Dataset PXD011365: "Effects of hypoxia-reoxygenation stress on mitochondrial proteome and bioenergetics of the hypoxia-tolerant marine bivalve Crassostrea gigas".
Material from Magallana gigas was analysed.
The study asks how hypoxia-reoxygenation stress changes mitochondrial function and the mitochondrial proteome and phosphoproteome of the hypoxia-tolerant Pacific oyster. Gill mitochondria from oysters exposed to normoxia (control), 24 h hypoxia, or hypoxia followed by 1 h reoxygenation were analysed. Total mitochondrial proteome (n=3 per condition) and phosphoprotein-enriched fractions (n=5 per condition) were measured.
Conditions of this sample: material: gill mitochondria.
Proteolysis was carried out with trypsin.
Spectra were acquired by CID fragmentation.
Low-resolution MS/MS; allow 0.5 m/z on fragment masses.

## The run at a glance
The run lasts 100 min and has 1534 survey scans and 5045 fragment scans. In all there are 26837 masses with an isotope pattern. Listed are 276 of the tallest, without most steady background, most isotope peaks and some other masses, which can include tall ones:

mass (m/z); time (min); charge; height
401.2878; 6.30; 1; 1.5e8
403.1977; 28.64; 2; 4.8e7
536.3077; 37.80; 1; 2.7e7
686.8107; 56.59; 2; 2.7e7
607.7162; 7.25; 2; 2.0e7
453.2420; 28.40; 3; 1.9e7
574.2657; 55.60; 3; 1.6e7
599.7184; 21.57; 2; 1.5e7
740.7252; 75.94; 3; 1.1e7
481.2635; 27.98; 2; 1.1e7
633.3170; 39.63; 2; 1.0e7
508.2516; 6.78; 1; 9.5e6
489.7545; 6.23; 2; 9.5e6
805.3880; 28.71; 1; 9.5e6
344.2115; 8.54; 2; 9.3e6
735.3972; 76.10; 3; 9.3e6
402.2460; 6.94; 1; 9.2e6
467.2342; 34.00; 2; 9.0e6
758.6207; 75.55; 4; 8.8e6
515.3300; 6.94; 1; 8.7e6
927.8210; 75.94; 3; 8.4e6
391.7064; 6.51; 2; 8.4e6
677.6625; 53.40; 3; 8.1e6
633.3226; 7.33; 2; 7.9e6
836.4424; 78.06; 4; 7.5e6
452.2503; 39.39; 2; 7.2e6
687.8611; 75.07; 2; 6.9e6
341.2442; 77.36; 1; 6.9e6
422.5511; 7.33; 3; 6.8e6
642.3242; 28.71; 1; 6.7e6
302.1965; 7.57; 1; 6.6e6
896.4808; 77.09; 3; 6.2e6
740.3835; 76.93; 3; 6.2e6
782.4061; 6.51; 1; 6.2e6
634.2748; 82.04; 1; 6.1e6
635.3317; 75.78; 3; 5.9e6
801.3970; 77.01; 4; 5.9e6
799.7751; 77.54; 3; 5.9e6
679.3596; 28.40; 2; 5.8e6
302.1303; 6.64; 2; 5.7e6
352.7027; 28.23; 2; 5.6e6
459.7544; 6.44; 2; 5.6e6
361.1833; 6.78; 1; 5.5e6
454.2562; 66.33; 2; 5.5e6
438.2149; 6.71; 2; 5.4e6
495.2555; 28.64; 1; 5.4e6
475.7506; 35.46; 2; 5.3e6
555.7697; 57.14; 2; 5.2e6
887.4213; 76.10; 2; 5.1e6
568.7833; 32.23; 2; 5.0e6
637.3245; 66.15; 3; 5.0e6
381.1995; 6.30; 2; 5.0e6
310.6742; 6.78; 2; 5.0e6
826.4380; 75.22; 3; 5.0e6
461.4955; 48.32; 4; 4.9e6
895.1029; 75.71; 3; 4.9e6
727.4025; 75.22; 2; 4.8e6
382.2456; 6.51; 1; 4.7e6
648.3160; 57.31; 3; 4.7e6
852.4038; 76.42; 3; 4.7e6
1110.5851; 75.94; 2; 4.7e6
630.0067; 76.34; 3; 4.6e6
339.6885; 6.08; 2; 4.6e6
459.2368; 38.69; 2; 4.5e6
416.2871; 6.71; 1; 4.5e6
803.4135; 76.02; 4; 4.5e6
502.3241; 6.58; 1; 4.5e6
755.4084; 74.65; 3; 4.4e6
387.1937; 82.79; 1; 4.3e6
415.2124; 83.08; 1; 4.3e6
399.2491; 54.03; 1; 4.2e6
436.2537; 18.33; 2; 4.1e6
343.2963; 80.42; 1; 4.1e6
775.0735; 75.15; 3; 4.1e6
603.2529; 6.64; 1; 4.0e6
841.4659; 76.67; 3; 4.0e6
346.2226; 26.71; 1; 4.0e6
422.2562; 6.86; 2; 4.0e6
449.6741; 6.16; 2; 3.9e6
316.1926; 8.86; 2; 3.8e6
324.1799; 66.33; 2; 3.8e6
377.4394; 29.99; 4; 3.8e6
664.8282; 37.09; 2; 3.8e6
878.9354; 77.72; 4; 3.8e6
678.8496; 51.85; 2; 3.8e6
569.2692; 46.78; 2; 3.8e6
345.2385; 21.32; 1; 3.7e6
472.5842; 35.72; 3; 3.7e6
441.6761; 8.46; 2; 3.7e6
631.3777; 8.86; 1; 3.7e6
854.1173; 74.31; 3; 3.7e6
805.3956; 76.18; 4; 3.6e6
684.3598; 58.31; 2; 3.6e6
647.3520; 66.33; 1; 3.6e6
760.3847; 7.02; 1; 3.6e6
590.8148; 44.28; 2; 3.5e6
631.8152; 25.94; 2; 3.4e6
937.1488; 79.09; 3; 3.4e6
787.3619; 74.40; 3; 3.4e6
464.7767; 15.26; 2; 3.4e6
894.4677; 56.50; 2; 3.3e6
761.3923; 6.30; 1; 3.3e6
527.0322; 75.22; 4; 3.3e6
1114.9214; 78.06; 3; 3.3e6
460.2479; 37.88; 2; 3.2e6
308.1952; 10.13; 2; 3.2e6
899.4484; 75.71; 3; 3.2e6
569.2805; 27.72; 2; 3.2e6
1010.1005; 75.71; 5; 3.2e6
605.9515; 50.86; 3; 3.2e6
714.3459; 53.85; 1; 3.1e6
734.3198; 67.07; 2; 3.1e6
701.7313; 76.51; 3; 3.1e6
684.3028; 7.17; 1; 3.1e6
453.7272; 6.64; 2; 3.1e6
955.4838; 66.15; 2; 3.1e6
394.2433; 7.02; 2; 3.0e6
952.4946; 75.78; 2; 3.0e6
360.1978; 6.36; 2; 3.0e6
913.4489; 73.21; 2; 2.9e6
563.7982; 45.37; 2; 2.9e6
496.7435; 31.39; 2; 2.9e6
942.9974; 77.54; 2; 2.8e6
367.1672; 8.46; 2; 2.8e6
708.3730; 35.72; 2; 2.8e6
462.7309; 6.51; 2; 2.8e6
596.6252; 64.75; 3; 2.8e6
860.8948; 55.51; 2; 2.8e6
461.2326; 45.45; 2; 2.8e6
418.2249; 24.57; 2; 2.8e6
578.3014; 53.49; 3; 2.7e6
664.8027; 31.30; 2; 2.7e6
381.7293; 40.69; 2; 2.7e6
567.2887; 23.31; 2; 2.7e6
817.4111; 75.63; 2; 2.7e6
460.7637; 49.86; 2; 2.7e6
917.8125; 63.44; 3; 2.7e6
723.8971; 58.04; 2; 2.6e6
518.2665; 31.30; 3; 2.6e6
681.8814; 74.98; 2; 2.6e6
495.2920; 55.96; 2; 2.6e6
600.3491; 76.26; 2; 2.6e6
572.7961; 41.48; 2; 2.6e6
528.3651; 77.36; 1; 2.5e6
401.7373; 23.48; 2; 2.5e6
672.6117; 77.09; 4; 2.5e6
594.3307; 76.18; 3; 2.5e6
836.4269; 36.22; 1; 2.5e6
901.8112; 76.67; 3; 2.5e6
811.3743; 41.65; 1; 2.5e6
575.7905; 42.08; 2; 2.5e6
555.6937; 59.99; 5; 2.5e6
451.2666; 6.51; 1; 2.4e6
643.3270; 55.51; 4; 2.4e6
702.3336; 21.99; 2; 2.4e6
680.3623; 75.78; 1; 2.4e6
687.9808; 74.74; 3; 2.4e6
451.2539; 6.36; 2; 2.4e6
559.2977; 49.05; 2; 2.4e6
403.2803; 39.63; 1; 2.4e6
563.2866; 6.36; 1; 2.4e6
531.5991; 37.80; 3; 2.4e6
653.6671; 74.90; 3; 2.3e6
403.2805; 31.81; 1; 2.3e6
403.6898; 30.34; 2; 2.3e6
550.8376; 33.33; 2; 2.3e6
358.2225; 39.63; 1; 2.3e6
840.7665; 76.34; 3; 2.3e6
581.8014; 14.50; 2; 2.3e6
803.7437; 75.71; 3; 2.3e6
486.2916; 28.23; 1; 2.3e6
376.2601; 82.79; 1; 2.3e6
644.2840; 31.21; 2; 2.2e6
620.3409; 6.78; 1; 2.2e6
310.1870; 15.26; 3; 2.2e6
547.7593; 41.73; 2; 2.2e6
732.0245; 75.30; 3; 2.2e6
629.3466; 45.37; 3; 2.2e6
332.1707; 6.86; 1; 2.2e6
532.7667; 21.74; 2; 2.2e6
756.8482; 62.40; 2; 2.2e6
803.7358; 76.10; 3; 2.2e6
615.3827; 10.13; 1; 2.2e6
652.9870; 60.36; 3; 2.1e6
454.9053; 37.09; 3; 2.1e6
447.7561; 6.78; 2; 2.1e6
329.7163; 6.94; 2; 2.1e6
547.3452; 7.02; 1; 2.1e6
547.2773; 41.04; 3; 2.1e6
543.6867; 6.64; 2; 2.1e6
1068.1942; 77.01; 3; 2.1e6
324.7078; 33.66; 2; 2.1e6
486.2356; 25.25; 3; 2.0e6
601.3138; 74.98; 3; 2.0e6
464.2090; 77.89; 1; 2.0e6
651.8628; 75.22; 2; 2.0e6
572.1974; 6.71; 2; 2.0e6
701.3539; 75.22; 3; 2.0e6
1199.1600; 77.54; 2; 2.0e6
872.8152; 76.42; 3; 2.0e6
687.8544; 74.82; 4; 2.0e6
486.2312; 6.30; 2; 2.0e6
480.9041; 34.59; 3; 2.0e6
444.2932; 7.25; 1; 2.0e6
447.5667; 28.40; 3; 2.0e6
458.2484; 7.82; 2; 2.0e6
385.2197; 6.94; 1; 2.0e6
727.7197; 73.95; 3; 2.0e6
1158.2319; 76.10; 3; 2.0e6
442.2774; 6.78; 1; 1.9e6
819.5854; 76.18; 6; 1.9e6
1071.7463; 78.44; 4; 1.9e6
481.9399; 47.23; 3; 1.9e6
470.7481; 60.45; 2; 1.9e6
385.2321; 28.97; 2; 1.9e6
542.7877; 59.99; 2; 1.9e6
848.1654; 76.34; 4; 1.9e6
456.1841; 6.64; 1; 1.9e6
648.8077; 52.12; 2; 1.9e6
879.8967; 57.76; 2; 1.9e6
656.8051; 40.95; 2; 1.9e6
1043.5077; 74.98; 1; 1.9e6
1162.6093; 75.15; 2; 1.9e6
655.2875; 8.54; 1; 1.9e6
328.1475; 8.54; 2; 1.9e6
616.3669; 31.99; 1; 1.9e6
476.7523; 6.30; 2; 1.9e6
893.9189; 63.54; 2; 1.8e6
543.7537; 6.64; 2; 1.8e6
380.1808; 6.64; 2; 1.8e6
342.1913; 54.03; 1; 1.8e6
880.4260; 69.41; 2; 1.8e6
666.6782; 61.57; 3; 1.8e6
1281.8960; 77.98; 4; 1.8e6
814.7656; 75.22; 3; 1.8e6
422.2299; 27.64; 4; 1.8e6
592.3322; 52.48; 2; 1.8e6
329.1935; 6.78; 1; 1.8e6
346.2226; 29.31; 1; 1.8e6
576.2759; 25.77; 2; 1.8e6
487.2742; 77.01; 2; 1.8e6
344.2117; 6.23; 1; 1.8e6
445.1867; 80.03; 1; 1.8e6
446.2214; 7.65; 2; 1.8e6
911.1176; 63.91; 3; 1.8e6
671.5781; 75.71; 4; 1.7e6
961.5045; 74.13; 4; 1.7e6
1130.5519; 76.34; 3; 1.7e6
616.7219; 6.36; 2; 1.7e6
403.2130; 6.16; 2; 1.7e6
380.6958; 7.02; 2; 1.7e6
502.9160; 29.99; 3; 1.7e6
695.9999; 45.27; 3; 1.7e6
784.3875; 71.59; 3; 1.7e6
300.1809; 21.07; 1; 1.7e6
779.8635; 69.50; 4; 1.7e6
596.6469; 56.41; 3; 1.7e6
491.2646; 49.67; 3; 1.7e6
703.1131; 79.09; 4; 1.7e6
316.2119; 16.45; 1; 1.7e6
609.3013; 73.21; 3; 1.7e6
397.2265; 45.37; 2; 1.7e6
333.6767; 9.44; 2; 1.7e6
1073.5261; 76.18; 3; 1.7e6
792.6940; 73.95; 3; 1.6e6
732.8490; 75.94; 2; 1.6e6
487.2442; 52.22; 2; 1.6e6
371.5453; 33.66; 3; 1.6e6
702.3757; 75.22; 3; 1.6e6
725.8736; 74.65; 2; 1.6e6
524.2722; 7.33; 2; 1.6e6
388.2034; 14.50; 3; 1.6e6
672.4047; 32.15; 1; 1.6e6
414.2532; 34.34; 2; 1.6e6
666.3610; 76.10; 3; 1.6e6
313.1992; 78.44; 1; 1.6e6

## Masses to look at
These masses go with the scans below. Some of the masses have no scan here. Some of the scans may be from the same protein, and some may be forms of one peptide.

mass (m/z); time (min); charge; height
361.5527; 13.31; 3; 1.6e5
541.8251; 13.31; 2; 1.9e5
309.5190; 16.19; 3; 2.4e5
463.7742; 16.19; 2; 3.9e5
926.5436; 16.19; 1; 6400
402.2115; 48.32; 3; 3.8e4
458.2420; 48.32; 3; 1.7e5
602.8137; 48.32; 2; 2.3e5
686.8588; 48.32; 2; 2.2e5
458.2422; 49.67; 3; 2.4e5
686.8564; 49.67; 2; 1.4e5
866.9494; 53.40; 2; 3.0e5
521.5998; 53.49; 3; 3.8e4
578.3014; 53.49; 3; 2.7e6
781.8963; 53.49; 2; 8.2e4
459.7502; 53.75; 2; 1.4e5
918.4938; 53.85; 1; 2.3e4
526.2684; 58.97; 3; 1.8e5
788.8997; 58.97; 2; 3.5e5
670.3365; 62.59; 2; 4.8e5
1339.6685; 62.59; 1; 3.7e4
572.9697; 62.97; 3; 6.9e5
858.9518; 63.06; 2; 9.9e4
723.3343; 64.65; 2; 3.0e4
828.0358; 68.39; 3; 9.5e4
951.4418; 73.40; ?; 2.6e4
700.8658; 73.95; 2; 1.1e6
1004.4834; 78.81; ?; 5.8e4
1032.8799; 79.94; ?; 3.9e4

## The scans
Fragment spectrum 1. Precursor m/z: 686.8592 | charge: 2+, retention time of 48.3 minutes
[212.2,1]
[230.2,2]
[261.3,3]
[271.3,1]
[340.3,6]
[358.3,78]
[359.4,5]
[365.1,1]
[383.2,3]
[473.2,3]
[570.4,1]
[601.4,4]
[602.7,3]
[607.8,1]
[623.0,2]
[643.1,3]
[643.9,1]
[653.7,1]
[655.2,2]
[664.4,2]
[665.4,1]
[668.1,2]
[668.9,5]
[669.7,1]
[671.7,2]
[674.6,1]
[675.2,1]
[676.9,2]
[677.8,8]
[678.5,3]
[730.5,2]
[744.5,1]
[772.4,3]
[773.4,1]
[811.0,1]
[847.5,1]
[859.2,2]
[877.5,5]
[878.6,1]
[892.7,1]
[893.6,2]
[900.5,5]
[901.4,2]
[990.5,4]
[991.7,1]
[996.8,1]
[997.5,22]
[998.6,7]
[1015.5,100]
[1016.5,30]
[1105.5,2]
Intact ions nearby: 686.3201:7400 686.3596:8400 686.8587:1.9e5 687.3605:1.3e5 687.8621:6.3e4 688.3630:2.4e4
Identified fragments: 1015.5 b9 | 358.3 y4 | 1016.5 b9 13C | 997.5 b9-H2O | 677.8 precursor-H2O++ | 340.3 y4-H2O | 359.4 y4 13C | 900.5 b8 | 877.5 y8 | 601.4 y6 | 990.5 y9 | 383.2 b4 | 772.4 b7 | 261.3 y3 | 473.2 y5 | 602.7 y11++ | 901.4 b8 13C | 878.6 y8 13C | 773.4 b7 13C
Candidate sequences:
1. PAVDLFEKDPGGK [secure]
Protein: Peroxiredoxin-5 (CGI_10027917, K1R7F8, Magallana gigas)

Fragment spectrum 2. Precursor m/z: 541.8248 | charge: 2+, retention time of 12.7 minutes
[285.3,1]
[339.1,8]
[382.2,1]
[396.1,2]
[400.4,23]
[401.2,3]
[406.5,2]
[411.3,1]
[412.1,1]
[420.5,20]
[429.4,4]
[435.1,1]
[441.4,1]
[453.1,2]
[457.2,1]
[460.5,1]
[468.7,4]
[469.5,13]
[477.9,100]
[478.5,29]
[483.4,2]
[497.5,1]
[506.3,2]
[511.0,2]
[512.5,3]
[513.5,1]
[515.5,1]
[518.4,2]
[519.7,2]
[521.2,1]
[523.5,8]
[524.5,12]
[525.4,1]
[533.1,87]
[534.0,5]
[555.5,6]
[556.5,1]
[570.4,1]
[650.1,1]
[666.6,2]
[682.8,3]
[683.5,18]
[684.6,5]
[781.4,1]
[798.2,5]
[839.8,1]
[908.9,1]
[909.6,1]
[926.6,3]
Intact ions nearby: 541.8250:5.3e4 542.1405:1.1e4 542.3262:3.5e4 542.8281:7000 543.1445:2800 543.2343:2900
Identified fragments: none
Candidate sequences: unknown

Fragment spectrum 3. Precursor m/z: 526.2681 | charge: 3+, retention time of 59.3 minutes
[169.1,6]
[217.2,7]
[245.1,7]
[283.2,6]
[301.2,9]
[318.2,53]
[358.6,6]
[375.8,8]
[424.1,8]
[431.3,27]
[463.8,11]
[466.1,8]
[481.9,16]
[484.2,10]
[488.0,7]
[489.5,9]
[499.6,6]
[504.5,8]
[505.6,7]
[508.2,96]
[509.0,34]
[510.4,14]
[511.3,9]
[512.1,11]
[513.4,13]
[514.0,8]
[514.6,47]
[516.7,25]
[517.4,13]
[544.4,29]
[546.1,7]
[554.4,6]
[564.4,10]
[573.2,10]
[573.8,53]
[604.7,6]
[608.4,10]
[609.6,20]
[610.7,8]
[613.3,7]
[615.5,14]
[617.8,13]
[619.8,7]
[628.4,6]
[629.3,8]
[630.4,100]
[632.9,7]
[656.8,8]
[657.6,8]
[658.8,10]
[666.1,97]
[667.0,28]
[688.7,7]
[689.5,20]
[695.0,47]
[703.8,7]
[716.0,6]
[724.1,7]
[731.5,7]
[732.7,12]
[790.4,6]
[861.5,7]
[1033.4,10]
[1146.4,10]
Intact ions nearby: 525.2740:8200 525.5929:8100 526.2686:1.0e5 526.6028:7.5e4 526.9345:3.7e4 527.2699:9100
Identified fragments: 630.4 b12++ | 508.2 y10++ or b10-H2O++ | 318.2 y3 | 573.8 b11++ | 695.0 y13-H2O++ | 544.4 y5 | 431.3 y4 | 481.9 b9++ | 615.5 y6 | 517.4 b10++ | 573.2 y11++ | 1146.4 b11 | 658.8 b13++ | 1033.4 b10 | 301.2 y3-NH3 | 861.5 b8 | 703.8 y13++ | 716.0 b14++ | 358.6 y7++ | 790.4 b7
Candidate sequences:
1. AVDM(ox)ELDATAILGNK [secure]
Protein: Peroxiredoxin-5 (CGI_10027917, K1R7F8, Magallana gigas)

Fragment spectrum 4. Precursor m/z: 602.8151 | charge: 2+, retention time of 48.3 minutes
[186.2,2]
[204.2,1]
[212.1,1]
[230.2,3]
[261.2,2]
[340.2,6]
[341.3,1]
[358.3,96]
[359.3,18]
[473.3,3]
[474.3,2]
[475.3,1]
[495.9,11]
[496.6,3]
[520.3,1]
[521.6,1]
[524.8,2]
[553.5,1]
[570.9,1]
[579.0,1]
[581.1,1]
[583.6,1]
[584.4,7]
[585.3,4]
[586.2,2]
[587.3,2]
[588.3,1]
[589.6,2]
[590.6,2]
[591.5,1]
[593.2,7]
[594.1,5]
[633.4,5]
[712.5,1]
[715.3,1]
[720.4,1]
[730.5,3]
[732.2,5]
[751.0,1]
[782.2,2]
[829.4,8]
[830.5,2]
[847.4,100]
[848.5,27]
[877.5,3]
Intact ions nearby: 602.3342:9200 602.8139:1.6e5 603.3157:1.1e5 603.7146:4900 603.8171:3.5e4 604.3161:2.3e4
Relative to scan 1, this peptide measures about 168.09 Da lighter. The two peak together, so the shorter may have broken off the longer in the ion source. The peaks in common include scan 1's y3, y4, y5 and y8. Moved by the same mass: scan 1's b9 to 847.4 (b7 here).
Identified fragments: 847.4 b7 | 358.3 y4 | 848.5 b7 13C | 359.3 y4 13C | 495.9 y9++ | 829.4 b7-H2O | 584.4 y6-NH3 | 340.2 y4-H2O | 730.5 y7 | 473.3 y5 | 877.5 y8 | 261.2 y3
Candidate sequences:
1. VDLFEKDPGGK [secure]
Protein: Peroxiredoxin-5 (CGI_10027917, K1R7F8, Magallana gigas)

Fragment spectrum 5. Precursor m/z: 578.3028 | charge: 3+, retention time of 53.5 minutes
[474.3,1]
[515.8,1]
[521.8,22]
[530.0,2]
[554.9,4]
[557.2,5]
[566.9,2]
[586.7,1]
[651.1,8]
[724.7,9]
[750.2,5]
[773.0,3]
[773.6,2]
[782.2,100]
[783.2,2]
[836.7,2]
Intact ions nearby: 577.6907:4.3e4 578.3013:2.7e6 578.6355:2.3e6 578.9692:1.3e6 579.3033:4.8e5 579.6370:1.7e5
Identified fragments: 782.2 y14++ | 521.8 y14+++ | 724.7 y13++ | 651.1 y12++ | 554.9 y15+++ | 773.0 y14-H2O++ | 530.0 y10++
Candidate sequences:
1. AVDM(ox)ELDATAILGNKR [probable]
Protein: Peroxiredoxin-5 (CGI_10027917, K1R7F8, Magallana gigas)

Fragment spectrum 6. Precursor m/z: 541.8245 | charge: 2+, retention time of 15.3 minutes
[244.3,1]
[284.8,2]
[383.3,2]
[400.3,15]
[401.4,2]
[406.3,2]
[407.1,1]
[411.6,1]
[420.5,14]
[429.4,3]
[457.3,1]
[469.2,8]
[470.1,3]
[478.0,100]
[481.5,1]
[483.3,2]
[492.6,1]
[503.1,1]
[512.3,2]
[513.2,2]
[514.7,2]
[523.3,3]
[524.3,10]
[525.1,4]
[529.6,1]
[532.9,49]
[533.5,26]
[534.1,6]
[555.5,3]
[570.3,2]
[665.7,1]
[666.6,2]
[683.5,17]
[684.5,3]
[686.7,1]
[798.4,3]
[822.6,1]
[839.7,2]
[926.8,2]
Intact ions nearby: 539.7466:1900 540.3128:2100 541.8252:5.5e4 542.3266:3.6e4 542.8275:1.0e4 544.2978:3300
Identified fragments: none
Candidate sequences: none found

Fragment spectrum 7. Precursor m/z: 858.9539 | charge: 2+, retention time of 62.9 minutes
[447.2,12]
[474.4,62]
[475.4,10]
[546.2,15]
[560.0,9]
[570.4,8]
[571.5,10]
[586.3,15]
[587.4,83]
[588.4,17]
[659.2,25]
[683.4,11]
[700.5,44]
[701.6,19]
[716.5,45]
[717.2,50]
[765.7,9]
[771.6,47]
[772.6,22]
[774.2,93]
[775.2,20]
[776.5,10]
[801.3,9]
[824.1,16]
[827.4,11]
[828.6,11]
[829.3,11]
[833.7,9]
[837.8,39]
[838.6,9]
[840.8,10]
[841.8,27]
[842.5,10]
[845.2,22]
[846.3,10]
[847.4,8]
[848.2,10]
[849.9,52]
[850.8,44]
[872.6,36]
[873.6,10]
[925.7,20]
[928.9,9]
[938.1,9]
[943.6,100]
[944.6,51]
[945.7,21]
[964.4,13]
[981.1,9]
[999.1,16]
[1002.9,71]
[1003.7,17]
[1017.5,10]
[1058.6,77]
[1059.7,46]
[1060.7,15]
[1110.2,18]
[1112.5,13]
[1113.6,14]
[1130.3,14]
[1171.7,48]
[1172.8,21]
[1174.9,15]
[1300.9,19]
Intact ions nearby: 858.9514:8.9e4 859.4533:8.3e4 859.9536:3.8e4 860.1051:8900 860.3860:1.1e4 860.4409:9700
Identified fragments: 943.6 y9 | 774.2 y14++ | 587.4 y5 | 1058.6 y10 | 474.4 y4 | 849.9 precursor-H2O++ | 944.6 y9 13C | 1171.7 y11 | 771.6 y7 | 1059.7 y10 13C | 716.5 y13++ | 700.5 y6 | 872.6 y8 | 659.2 b6 | 772.6 y7 13C | 1172.8 y11 13C | 701.6 y6 13C | 1300.9 y12 | 588.4 y5 13C | 546.2 b5 | 1112.5 b11-H2O | 827.4 b8-H2O | 683.4 y6-NH3 | 1017.5 b10 | 475.4 y4 13C | 873.6 y8 13C | 570.4 y5-NH3
Candidate sequences:
1. AVDMELDATAILGNKR [secure]
Protein: Peroxiredoxin-5 (CGI_10027917, K1R7F8, Magallana gigas)

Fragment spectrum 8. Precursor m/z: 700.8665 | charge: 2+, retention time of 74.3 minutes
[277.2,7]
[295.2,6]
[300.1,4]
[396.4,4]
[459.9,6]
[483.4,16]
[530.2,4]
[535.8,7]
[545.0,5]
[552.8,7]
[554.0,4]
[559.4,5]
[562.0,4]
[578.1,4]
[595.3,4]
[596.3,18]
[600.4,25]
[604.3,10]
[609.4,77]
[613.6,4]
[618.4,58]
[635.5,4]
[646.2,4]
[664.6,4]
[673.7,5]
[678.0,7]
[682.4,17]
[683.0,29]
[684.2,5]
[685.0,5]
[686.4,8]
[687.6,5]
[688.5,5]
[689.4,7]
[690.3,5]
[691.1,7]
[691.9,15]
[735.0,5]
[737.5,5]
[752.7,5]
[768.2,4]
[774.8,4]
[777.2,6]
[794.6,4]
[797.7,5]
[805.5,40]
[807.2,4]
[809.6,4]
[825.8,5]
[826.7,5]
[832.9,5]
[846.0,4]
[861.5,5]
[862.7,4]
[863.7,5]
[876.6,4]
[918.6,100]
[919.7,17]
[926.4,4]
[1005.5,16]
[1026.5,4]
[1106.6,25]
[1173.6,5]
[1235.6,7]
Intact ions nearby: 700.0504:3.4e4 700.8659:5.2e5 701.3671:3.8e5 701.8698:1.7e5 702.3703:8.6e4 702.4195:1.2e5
Identified fragments: 918.6 b8 | 609.4 b11-H2O++ | 618.4 b11++ | 805.5 b7 | 1106.6 b10 | 596.3 y5 | 919.7 b8 13C | 1005.5 b9 | 483.4 y4 | 691.9 precursor-H2O++ | 277.2 y2-H2O | 689.4 b6-NH3 | 1235.6 b11 | 295.2 y2 | 559.4 b5 | 1173.6 y10 | 1026.5 y9
Candidate sequences:
1. ARFPSFVISTEF [secure]
Protein: Uncharacterized protein (A0A8W8K3L8, Magallana gigas)

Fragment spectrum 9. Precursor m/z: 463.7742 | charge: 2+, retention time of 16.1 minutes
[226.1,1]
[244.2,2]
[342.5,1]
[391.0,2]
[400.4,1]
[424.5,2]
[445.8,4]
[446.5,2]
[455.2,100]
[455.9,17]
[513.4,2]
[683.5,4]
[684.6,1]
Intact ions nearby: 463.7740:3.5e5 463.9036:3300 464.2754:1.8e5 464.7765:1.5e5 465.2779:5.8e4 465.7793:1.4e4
Identified fragments: 455.2 precursor-H2O++ | 400.4 y3
Candidate sequences:
1. QDGLLRPK [secure]
Protein: Uncharacterized protein (A0A8W8K3L8, Magallana gigas)

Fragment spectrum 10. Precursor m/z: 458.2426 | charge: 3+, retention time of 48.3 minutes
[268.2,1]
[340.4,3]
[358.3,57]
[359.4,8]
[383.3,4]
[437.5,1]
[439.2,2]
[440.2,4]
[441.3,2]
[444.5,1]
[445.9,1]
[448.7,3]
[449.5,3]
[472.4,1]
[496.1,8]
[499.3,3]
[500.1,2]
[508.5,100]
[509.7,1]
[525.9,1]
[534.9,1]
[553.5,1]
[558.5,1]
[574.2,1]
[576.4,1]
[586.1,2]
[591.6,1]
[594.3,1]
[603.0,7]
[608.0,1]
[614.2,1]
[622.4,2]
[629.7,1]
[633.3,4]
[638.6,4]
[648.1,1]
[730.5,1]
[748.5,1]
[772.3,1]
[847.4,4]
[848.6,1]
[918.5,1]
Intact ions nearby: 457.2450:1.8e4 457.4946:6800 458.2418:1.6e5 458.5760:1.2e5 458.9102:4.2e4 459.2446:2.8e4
The same neutral mass as scan 1, at another charge and at about the same time. Recurring here: scan 1's b4, y4 and y11++.
Identified fragments: 508.5 b9++ | 358.3 y4 | 496.1 y9++ | 359.4 y4 13C | 603.0 y11++ | 383.3 b4 | 638.6 y12++ | 499.3 b9-H2O++
Candidate sequences:
1. PAVDLFEKDPGGK [secure]
Protein: Peroxiredoxin-5 (CGI_10027917, K1R7F8, Magallana gigas)

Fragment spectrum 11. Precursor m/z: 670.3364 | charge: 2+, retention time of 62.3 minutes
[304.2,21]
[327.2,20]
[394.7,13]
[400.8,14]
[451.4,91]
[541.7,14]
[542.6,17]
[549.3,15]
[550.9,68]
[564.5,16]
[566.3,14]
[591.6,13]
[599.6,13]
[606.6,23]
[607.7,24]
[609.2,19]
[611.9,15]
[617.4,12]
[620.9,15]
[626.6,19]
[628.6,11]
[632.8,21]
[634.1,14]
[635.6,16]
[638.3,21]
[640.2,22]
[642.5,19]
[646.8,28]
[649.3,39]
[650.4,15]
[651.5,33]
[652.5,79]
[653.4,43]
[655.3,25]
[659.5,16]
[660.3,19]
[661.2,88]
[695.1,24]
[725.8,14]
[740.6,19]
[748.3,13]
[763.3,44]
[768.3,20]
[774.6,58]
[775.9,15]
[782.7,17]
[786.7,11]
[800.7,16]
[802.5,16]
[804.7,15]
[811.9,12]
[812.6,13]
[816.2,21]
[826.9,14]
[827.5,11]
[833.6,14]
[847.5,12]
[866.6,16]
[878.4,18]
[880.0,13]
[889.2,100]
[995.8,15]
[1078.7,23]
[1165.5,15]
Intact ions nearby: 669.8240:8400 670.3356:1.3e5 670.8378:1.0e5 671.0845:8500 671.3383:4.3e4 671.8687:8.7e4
Identified fragments: 451.4 y3 | 661.2 precursor-H2O++ | 550.9 y9++ | 774.6 y6 | 304.2 y2 | 564.5 y4 | 659.5 y5-H2O | 549.3 b5-NH3 | 1165.5 b10 | 566.3 b5
Candidate sequences:
1. (pyro)-QQPDNPLIFER [probable]
Protein: Uncharacterized protein (A0A8W8K3L8, Magallana gigas)

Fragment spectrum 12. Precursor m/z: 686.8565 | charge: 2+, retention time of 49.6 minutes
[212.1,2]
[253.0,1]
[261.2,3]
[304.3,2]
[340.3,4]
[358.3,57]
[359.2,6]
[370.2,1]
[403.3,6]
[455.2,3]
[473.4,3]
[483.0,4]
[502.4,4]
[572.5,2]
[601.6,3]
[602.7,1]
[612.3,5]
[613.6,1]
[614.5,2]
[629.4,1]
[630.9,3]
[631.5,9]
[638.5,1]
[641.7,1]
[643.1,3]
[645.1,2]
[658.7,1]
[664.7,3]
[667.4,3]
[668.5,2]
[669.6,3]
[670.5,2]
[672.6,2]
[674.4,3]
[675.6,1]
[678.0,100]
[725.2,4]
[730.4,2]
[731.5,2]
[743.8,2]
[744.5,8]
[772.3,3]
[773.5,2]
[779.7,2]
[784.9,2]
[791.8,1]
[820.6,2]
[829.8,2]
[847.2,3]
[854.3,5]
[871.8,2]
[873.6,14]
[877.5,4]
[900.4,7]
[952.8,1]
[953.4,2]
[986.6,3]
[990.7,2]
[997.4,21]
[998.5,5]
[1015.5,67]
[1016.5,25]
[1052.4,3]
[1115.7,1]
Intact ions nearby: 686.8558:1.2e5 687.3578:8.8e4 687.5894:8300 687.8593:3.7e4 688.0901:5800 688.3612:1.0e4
The same precursor as scan 1. The peaks in common include that scan's b7, b8, b9, y3, y4, y5 and y8.
Identified fragments: 678.0 precursor-H2O++ | 1015.5 b9 | 358.3 y4 | 1016.5 b9 13C | 997.4 b9-H2O | 900.4 b8 | 359.2 y4 13C | 340.3 y4-H2O | 877.5 y8 | 772.3 b7 | 643.1 b6 | 455.2 y5-H2O | 261.2 y3 | 473.4 y5 | 730.4 y7
Candidate sequences:
1. PAVDLFEKDPGGK [probable]
Protein: Peroxiredoxin-5 (CGI_10027917, K1R7F8, Magallana gigas)

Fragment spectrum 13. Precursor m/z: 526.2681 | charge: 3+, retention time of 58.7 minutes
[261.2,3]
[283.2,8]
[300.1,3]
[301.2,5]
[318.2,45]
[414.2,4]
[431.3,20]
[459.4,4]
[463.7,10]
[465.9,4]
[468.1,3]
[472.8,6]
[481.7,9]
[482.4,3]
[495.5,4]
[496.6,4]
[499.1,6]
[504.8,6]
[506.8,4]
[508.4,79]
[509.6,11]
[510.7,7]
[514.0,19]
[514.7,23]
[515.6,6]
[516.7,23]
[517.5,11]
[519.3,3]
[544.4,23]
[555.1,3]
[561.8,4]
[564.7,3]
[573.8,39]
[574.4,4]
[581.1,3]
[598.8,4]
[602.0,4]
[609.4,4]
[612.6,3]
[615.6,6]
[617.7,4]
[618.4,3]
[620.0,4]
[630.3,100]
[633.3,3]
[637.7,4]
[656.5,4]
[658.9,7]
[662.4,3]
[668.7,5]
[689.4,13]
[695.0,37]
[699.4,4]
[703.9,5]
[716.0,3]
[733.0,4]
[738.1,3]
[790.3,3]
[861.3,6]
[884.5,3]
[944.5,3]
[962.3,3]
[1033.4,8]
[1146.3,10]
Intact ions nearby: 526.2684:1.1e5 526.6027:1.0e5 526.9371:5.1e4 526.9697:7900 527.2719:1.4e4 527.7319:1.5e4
The same precursor as scan 3. Recurring here: scan 3's b10, b11, b11++, b12++, b13++, y3, y5 and y13++.
Identified fragments: 630.3 b12++ | 508.4 y10++ | 318.2 y3 | 573.8 b11++ | 695.0 y13-H2O++ | 544.4 y5 | 431.3 y4 or b8++ | 1146.3 b11 | 481.7 b9++ | 1033.4 b10 | 658.9 b13++ | 861.3 b8 | 703.9 y13++ | 301.2 y3-NH3 | 414.2 y4-NH3 | 962.3 b9 | 790.3 b7 | 261.2 y2 | 944.5 b9-H2O
Candidate sequences:
1. AVDM(ox)ELDATAILGNK [secure]
Protein: Peroxiredoxin-5 (CGI_10027917, K1R7F8, Magallana gigas)

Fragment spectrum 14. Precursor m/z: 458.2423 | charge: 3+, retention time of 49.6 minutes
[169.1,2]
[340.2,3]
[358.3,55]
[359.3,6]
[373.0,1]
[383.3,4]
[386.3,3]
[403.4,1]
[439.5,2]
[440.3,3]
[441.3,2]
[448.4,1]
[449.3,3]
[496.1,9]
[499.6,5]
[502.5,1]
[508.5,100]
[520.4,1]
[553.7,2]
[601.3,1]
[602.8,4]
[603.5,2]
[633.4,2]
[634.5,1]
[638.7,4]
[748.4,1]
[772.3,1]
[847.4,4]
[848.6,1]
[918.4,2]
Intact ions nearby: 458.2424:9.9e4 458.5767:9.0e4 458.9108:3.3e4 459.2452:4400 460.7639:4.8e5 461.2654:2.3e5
The same precursor as scan 10. The peaks in common include that scan's b4, b9++, y4, y9++, y11++ and y12++.
Identified fragments: 508.5 b9++ | 358.3 y4 | 496.1 y9++ | 359.3 y4 13C | 602.8 y11++ | 383.3 b4 | 638.7 y12++ | 340.2 y4-H2O | 439.5 y8++
Candidate sequences:
1. PAVDLFEKDPGGK [secure]
Protein: Peroxiredoxin-5 (CGI_10027917, K1R7F8, Magallana gigas)

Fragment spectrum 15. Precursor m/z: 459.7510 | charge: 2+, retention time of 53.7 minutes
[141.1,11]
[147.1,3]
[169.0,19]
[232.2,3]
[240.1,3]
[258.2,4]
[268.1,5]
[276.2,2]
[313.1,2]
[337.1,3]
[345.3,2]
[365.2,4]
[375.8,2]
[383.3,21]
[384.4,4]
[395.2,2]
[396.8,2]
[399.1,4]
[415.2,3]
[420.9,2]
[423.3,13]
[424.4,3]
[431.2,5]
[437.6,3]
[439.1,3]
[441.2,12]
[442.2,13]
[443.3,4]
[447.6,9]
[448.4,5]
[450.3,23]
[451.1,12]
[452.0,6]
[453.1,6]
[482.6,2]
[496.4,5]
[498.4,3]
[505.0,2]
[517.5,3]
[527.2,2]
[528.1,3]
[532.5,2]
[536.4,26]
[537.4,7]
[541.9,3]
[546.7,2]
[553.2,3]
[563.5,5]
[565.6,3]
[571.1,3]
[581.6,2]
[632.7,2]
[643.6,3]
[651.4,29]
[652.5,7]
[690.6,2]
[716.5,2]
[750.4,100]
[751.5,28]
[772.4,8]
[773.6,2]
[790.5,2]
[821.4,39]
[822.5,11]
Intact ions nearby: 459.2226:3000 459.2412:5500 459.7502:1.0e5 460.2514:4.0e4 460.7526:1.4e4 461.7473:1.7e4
Compared with scan 12, the neutral mass is about 454.21 Da lighter. The peaks in common include scan 12's b6 and b7. Moved by the same mass: scan 12's y7 to 276.2 (y2 here), y8 to 423.3 (y3 here).
Identified fragments: 750.4 y6 | 821.4 y7 | 651.4 y5 | 751.5 y6 13C | 536.4 y4 | 383.3 b4 | 169.0 b2 | 423.3 y3 | 141.1 a2 | 822.5 y7 13C | 772.4 b7 | 537.4 y4 13C | 652.5 y5 13C | 496.4 b5 | 268.1 b3 | 384.4 b4 13C | 258.2 y2-H2O | 365.2 b4-H2O | 424.4 y3 13C | 147.1 y1 | 643.6 b6 | 276.2 y2 | 773.6 b7 13C
Candidate sequences:
1. PAVDLFEK [secure]
Protein: Peroxiredoxin-5 (CGI_10027917, K1R7F8, Magallana gigas)

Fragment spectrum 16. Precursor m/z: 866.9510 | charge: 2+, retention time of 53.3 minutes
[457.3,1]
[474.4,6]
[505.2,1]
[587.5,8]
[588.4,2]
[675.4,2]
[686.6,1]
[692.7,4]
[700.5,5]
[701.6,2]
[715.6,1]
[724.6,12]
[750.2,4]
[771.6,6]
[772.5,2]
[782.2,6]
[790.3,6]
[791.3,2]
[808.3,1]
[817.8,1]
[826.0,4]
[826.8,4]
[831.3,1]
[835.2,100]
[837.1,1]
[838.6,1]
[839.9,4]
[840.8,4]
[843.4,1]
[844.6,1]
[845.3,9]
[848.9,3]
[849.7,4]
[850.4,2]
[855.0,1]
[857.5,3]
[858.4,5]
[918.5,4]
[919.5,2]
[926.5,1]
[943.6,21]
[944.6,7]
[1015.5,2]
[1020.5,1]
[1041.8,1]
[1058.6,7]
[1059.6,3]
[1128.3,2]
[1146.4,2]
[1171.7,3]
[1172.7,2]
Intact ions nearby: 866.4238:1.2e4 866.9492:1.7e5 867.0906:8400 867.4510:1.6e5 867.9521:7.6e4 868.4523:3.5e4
Relative to scan 7, the neutral mass is about 15.99 Da heavier. Recurring here: scan 7's y4, y5, y6, y7, y9, y10 and y11. Moved by the same mass, divided by the ion's charge: scan 7's y13++ to 724.6, y14++ to 782.2.
Identified fragments: 943.6 y9 | 724.6 y13++ | 587.5 y5 | 1058.6 y10 | 944.6 y9 13C | 771.6 y7 | 474.4 y4 | 782.2 y14++ | 790.3 b7 | 700.5 y6 | 1171.7 y11 | 1059.6 y10 13C | 1015.5 b10-H2O | 701.6 y6 13C | 588.4 y5 13C | 1172.7 y11 13C | 791.3 b7 13C
Candidate sequences:
1. AVDM(ox)ELDATAILGNKR [secure]
Protein: Peroxiredoxin-5 (CGI_10027917, K1R7F8, Magallana gigas)

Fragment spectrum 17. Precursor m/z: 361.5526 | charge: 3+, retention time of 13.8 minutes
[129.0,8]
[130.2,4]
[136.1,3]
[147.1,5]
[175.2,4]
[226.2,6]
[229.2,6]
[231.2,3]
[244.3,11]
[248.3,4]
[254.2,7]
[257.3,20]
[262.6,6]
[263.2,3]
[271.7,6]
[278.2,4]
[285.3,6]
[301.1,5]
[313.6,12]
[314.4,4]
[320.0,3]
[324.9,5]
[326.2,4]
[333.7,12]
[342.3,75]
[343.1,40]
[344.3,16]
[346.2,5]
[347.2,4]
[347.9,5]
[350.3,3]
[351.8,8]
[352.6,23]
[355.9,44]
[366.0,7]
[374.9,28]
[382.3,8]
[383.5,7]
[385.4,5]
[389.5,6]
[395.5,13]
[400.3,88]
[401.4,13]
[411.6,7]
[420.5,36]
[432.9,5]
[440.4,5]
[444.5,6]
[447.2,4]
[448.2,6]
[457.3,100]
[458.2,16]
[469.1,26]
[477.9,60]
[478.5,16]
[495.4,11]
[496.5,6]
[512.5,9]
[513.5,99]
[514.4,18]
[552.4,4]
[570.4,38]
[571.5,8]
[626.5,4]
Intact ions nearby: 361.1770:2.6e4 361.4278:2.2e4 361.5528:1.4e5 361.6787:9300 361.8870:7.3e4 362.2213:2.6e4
Identified fragments: 457.3 b4 | 513.5 y4 | 400.3 y3 or b3 | 342.3 y6++ or b6++ | 355.9 precursor-H2O+++ | 570.4 b5 | 420.5 b7++ | 469.1 b8++ | 257.3 a2 or y4++ | 514.4 y4 13C | 458.2 b4 13C | 244.3 y2 | 571.5 b5 13C | 285.3 b2 | 626.5 y5
Candidate sequences:
1. RQDGLLRPK [secure]
Protein: Uncharacterized protein (A0A8W8K3L8, Magallana gigas)

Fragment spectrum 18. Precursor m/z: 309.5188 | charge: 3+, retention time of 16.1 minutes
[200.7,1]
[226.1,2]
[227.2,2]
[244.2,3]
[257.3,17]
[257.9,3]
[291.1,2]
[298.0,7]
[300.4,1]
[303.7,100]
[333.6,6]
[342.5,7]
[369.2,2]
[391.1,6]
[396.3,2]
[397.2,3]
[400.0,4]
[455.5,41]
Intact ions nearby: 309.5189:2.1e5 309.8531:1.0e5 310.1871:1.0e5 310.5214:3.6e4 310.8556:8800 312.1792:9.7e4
Identified fragments: 303.7 precursor-H2O+++ | 257.3 y4++ | 400.0 y7++ | 397.2 b4-NH3
Candidate sequences:
1. QDGLLRPK [secure]
Protein: Uncharacterized protein (A0A8W8K3L8, Magallana gigas)

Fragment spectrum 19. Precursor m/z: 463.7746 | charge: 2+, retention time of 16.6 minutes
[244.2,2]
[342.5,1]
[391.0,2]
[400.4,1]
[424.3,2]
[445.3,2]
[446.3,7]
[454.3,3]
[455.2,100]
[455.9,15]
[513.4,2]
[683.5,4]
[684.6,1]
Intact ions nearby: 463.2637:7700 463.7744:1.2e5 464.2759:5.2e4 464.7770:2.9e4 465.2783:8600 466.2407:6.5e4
Identified fragments: 455.2 precursor-H2O++ | 513.4 y4 | 400.4 y3
Candidate sequences:
1. QDGLLRPK [secure]
Protein: Uncharacterized protein (A0A8W8K3L8, Magallana gigas)

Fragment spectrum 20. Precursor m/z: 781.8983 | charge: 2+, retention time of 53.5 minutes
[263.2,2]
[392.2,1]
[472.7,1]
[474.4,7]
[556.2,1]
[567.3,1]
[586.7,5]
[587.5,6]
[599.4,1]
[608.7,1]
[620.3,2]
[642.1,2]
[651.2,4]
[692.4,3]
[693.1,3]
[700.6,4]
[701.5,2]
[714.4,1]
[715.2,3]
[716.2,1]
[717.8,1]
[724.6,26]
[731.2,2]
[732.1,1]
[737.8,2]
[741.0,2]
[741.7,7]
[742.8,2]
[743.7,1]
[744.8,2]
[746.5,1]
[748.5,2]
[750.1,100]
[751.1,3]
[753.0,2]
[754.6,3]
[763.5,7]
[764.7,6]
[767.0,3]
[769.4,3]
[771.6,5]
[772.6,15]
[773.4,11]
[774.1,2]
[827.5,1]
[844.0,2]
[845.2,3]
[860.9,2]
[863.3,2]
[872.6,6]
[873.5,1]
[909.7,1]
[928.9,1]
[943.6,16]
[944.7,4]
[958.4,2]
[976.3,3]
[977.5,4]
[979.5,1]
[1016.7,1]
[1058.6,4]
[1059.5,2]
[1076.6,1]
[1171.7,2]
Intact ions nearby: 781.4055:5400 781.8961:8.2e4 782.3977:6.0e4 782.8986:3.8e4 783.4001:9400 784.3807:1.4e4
Compared with scan 16, this peptide measures about 170.11 Da lighter. The peaks in common include scan 16's y4, y5, y6, y7, y9, y10 and y13++. Moved by the same mass: scan 16's b7 to 620.3 (b5 here).
Identified fragments: 724.6 y13++ | 943.6 y9 | 772.6 precursor-H2O++ | 474.4 y4 | 587.5 y5 | 872.6 y8 | 771.6 y7 | 944.7 y9 13C | 1058.6 y10 | 700.6 y6 | 754.6 y7-NH3 | 1059.5 y10 13C | 620.3 b5 | 863.3 b8 | 701.5 y6 13C | 873.5 y8 13C
Candidate sequences:
1. DM(ox)ELDATAILGNKR [secure]
Protein: Peroxiredoxin-5 (CGI_10027917, K1R7F8, Magallana gigas)

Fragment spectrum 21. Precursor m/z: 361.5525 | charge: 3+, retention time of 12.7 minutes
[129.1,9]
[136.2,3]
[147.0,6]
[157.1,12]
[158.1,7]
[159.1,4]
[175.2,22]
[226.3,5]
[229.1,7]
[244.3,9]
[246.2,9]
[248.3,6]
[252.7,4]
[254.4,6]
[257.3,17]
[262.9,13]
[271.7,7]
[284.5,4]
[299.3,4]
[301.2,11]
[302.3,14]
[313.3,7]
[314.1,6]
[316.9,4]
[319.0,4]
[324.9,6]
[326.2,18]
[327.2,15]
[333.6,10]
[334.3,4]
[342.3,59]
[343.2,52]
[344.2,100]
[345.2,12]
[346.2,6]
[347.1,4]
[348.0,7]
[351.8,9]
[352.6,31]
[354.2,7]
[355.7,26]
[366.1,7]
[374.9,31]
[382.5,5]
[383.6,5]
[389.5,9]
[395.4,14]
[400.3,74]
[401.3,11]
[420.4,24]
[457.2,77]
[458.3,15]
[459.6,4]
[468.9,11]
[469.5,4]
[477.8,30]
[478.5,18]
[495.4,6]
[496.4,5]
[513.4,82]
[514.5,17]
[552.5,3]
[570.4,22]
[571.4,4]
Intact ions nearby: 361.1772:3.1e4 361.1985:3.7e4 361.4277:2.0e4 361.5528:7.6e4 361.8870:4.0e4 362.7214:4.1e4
The same precursor as scan 17. Shared peaks include that scan's b4, b5, b7++, b8++, y2 and y4.
Identified fragments: 513.4 y4 | 457.2 b4 | 400.3 y3 | 342.3 y6++ or b6++ | 355.7 precursor-H2O+++ | 420.4 b7++ | 570.4 b5 | 257.3 y4++ | 514.5 y4 13C | 458.3 b4 13C | 468.9 b8++ | 401.3 y3 13C | 244.3 y2 | 129.1 a1 or y1-H2O | 571.4 b5 13C
Candidate sequences:
1. RQDGLLRPK [secure]
Protein: Uncharacterized protein (A0A8W8K3L8, Magallana gigas)

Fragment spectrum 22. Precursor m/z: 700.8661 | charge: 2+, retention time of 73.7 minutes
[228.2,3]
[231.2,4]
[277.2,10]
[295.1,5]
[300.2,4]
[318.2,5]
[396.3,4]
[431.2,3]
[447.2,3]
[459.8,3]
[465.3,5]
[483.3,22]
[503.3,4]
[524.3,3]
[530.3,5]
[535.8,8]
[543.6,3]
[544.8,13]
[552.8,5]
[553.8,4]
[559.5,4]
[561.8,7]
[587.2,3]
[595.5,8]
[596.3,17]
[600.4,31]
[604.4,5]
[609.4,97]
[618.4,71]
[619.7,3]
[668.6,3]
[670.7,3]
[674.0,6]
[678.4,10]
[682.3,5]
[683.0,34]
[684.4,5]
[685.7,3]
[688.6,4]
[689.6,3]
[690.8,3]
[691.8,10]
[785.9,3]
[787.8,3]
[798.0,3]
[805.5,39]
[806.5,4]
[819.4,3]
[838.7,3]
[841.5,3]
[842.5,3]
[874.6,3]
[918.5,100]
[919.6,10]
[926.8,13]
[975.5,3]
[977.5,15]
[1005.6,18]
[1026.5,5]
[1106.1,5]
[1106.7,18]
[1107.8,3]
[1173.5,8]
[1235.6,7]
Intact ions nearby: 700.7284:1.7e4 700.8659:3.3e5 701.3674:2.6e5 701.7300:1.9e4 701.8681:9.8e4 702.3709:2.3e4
The same precursor as scan 8. The peaks in common include scan 8's b10, b11, b11++, y2, y4, y5, y9 and y10.
Identified fragments: 918.5 b8 | 609.4 b11-H2O++ | 618.4 b11++ | 805.5 b7 | 483.3 y4 | 1106.7 b10 | 1005.6 b9 | 596.3 y5 | 977.5 a9 | 544.8 b10-H2O++ | 277.2 y2-H2O | 691.8 precursor-H2O++ | 919.6 b8 13C | 678.4 a6 | 1173.5 y10 | 1235.6 b11 | 295.1 y2 | 465.3 y4-H2O | 1026.5 y9 | 806.5 b7 13C | 396.3 y3 | 1107.8 b10 13C | 228.2 b2 | 842.5 y7
Candidate sequences:
1. ARFPSFVISTEF [secure]
Protein: Uncharacterized protein (A0A8W8K3L8, Magallana gigas)

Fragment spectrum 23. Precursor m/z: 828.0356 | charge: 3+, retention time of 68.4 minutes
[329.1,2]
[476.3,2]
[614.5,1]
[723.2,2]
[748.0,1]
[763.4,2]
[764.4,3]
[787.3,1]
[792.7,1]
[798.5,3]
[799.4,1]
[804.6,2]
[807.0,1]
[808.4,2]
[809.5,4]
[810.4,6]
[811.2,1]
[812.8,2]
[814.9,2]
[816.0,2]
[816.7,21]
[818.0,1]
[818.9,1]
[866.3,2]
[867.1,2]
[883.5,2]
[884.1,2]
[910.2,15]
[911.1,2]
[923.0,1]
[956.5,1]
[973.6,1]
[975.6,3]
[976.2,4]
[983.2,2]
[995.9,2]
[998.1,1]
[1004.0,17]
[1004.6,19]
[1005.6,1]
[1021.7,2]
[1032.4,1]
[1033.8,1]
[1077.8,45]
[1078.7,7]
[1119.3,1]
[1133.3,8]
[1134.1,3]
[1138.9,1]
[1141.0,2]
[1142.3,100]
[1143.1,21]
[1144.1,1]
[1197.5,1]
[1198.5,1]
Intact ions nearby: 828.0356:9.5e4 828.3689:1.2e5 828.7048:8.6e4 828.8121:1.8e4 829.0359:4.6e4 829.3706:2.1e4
Identified fragments: 1142.3 y19++ | 1077.8 y18++ | 1004.0 y17++ | 910.2 y15++ | 1133.3 y19-H2O++ | 810.4 a8 | 975.6 y16++ | 866.3 y14++ | 804.6 y20+++
Candidate sequences:
1. AQEFGMSSAEFWDQETSKFEK [probable]
Protein: Uncharacterized protein (A0A8W8KR02, Magallana gigas)

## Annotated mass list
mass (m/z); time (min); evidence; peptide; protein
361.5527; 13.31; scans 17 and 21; RQDGLLRPK; Uncharacterized protein (A0A8W8K3L8)
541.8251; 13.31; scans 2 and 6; not assigned; -
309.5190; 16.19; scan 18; QDGLLRPK; Uncharacterized protein (A0A8W8K3L8)
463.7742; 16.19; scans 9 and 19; QDGLLRPK; Uncharacterized protein (A0A8W8K3L8)
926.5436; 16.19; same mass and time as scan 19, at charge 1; QDGLLRPK; Uncharacterized protein (A0A8W8K3L8)
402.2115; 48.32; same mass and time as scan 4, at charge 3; VDLFEKDPGGK; Peroxiredoxin-5 (K1R7F8)
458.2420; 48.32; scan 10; PAVDLFEKDPGGK; Peroxiredoxin-5 (K1R7F8)
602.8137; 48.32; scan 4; VDLFEKDPGGK; Peroxiredoxin-5 (K1R7F8)
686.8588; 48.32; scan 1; PAVDLFEKDPGGK; Peroxiredoxin-5 (K1R7F8)
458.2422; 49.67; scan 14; PAVDLFEKDPGGK; Peroxiredoxin-5 (K1R7F8)
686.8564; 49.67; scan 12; PAVDLFEKDPGGK; Peroxiredoxin-5 (K1R7F8)
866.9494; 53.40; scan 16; AVDM(ox)ELDATAILGNKR; Peroxiredoxin-5 (K1R7F8)
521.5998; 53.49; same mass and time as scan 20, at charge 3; DM(ox)ELDATAILGNKR; Peroxiredoxin-5 (K1R7F8)
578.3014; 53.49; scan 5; AVDM(ox)ELDATAILGNKR; Peroxiredoxin-5 (K1R7F8)
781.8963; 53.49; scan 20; DM(ox)ELDATAILGNKR; Peroxiredoxin-5 (K1R7F8)
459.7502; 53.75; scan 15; PAVDLFEK; Peroxiredoxin-5 (K1R7F8)
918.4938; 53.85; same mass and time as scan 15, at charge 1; PAVDLFEK; Peroxiredoxin-5 (K1R7F8)
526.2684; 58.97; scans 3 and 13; AVDM(ox)ELDATAILGNK; Peroxiredoxin-5 (K1R7F8)
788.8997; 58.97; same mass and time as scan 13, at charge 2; AVDM(ox)ELDATAILGNK; Peroxiredoxin-5 (K1R7F8)
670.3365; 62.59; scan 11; (pyro)-QQPDNPLIFER; Uncharacterized protein (A0A8W8K3L8)
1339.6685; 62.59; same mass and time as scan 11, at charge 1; (pyro)-QQPDNPLIFER; Uncharacterized protein (A0A8W8K3L8)
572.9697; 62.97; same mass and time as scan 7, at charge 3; AVDMELDATAILGNKR; Peroxiredoxin-5 (K1R7F8)
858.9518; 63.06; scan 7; AVDMELDATAILGNKR; Peroxiredoxin-5 (K1R7F8)
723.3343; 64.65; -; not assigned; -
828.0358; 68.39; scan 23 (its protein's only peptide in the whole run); AQEFGMSSAEFWDQETSKFEK; Uncharacterized protein (A0A8W8KR02) (rests on one peptide)
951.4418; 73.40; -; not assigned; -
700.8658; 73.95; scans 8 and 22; ARFPSFVISTEF; Uncharacterized protein (A0A8W8K3L8)
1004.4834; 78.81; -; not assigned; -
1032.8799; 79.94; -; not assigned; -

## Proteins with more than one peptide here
- Scans 1, 3, 4, 5, 7, 10, 12, 13, 14, 15, 16 and 20: 6 peptides of Peroxiredoxin-5 (CGI_10027917, K1R7F8, Magallana gigas). These scans cover residues 10-22 and 107-122 of its 157 residues.
- Scans 8, 9, 11, 17, 18, 19, 21 and 22: 4 peptides of Uncharacterized protein (A0A8W8K3L8, Magallana gigas). These scans cover residues 29-48 and 88-99 of its 99 residues.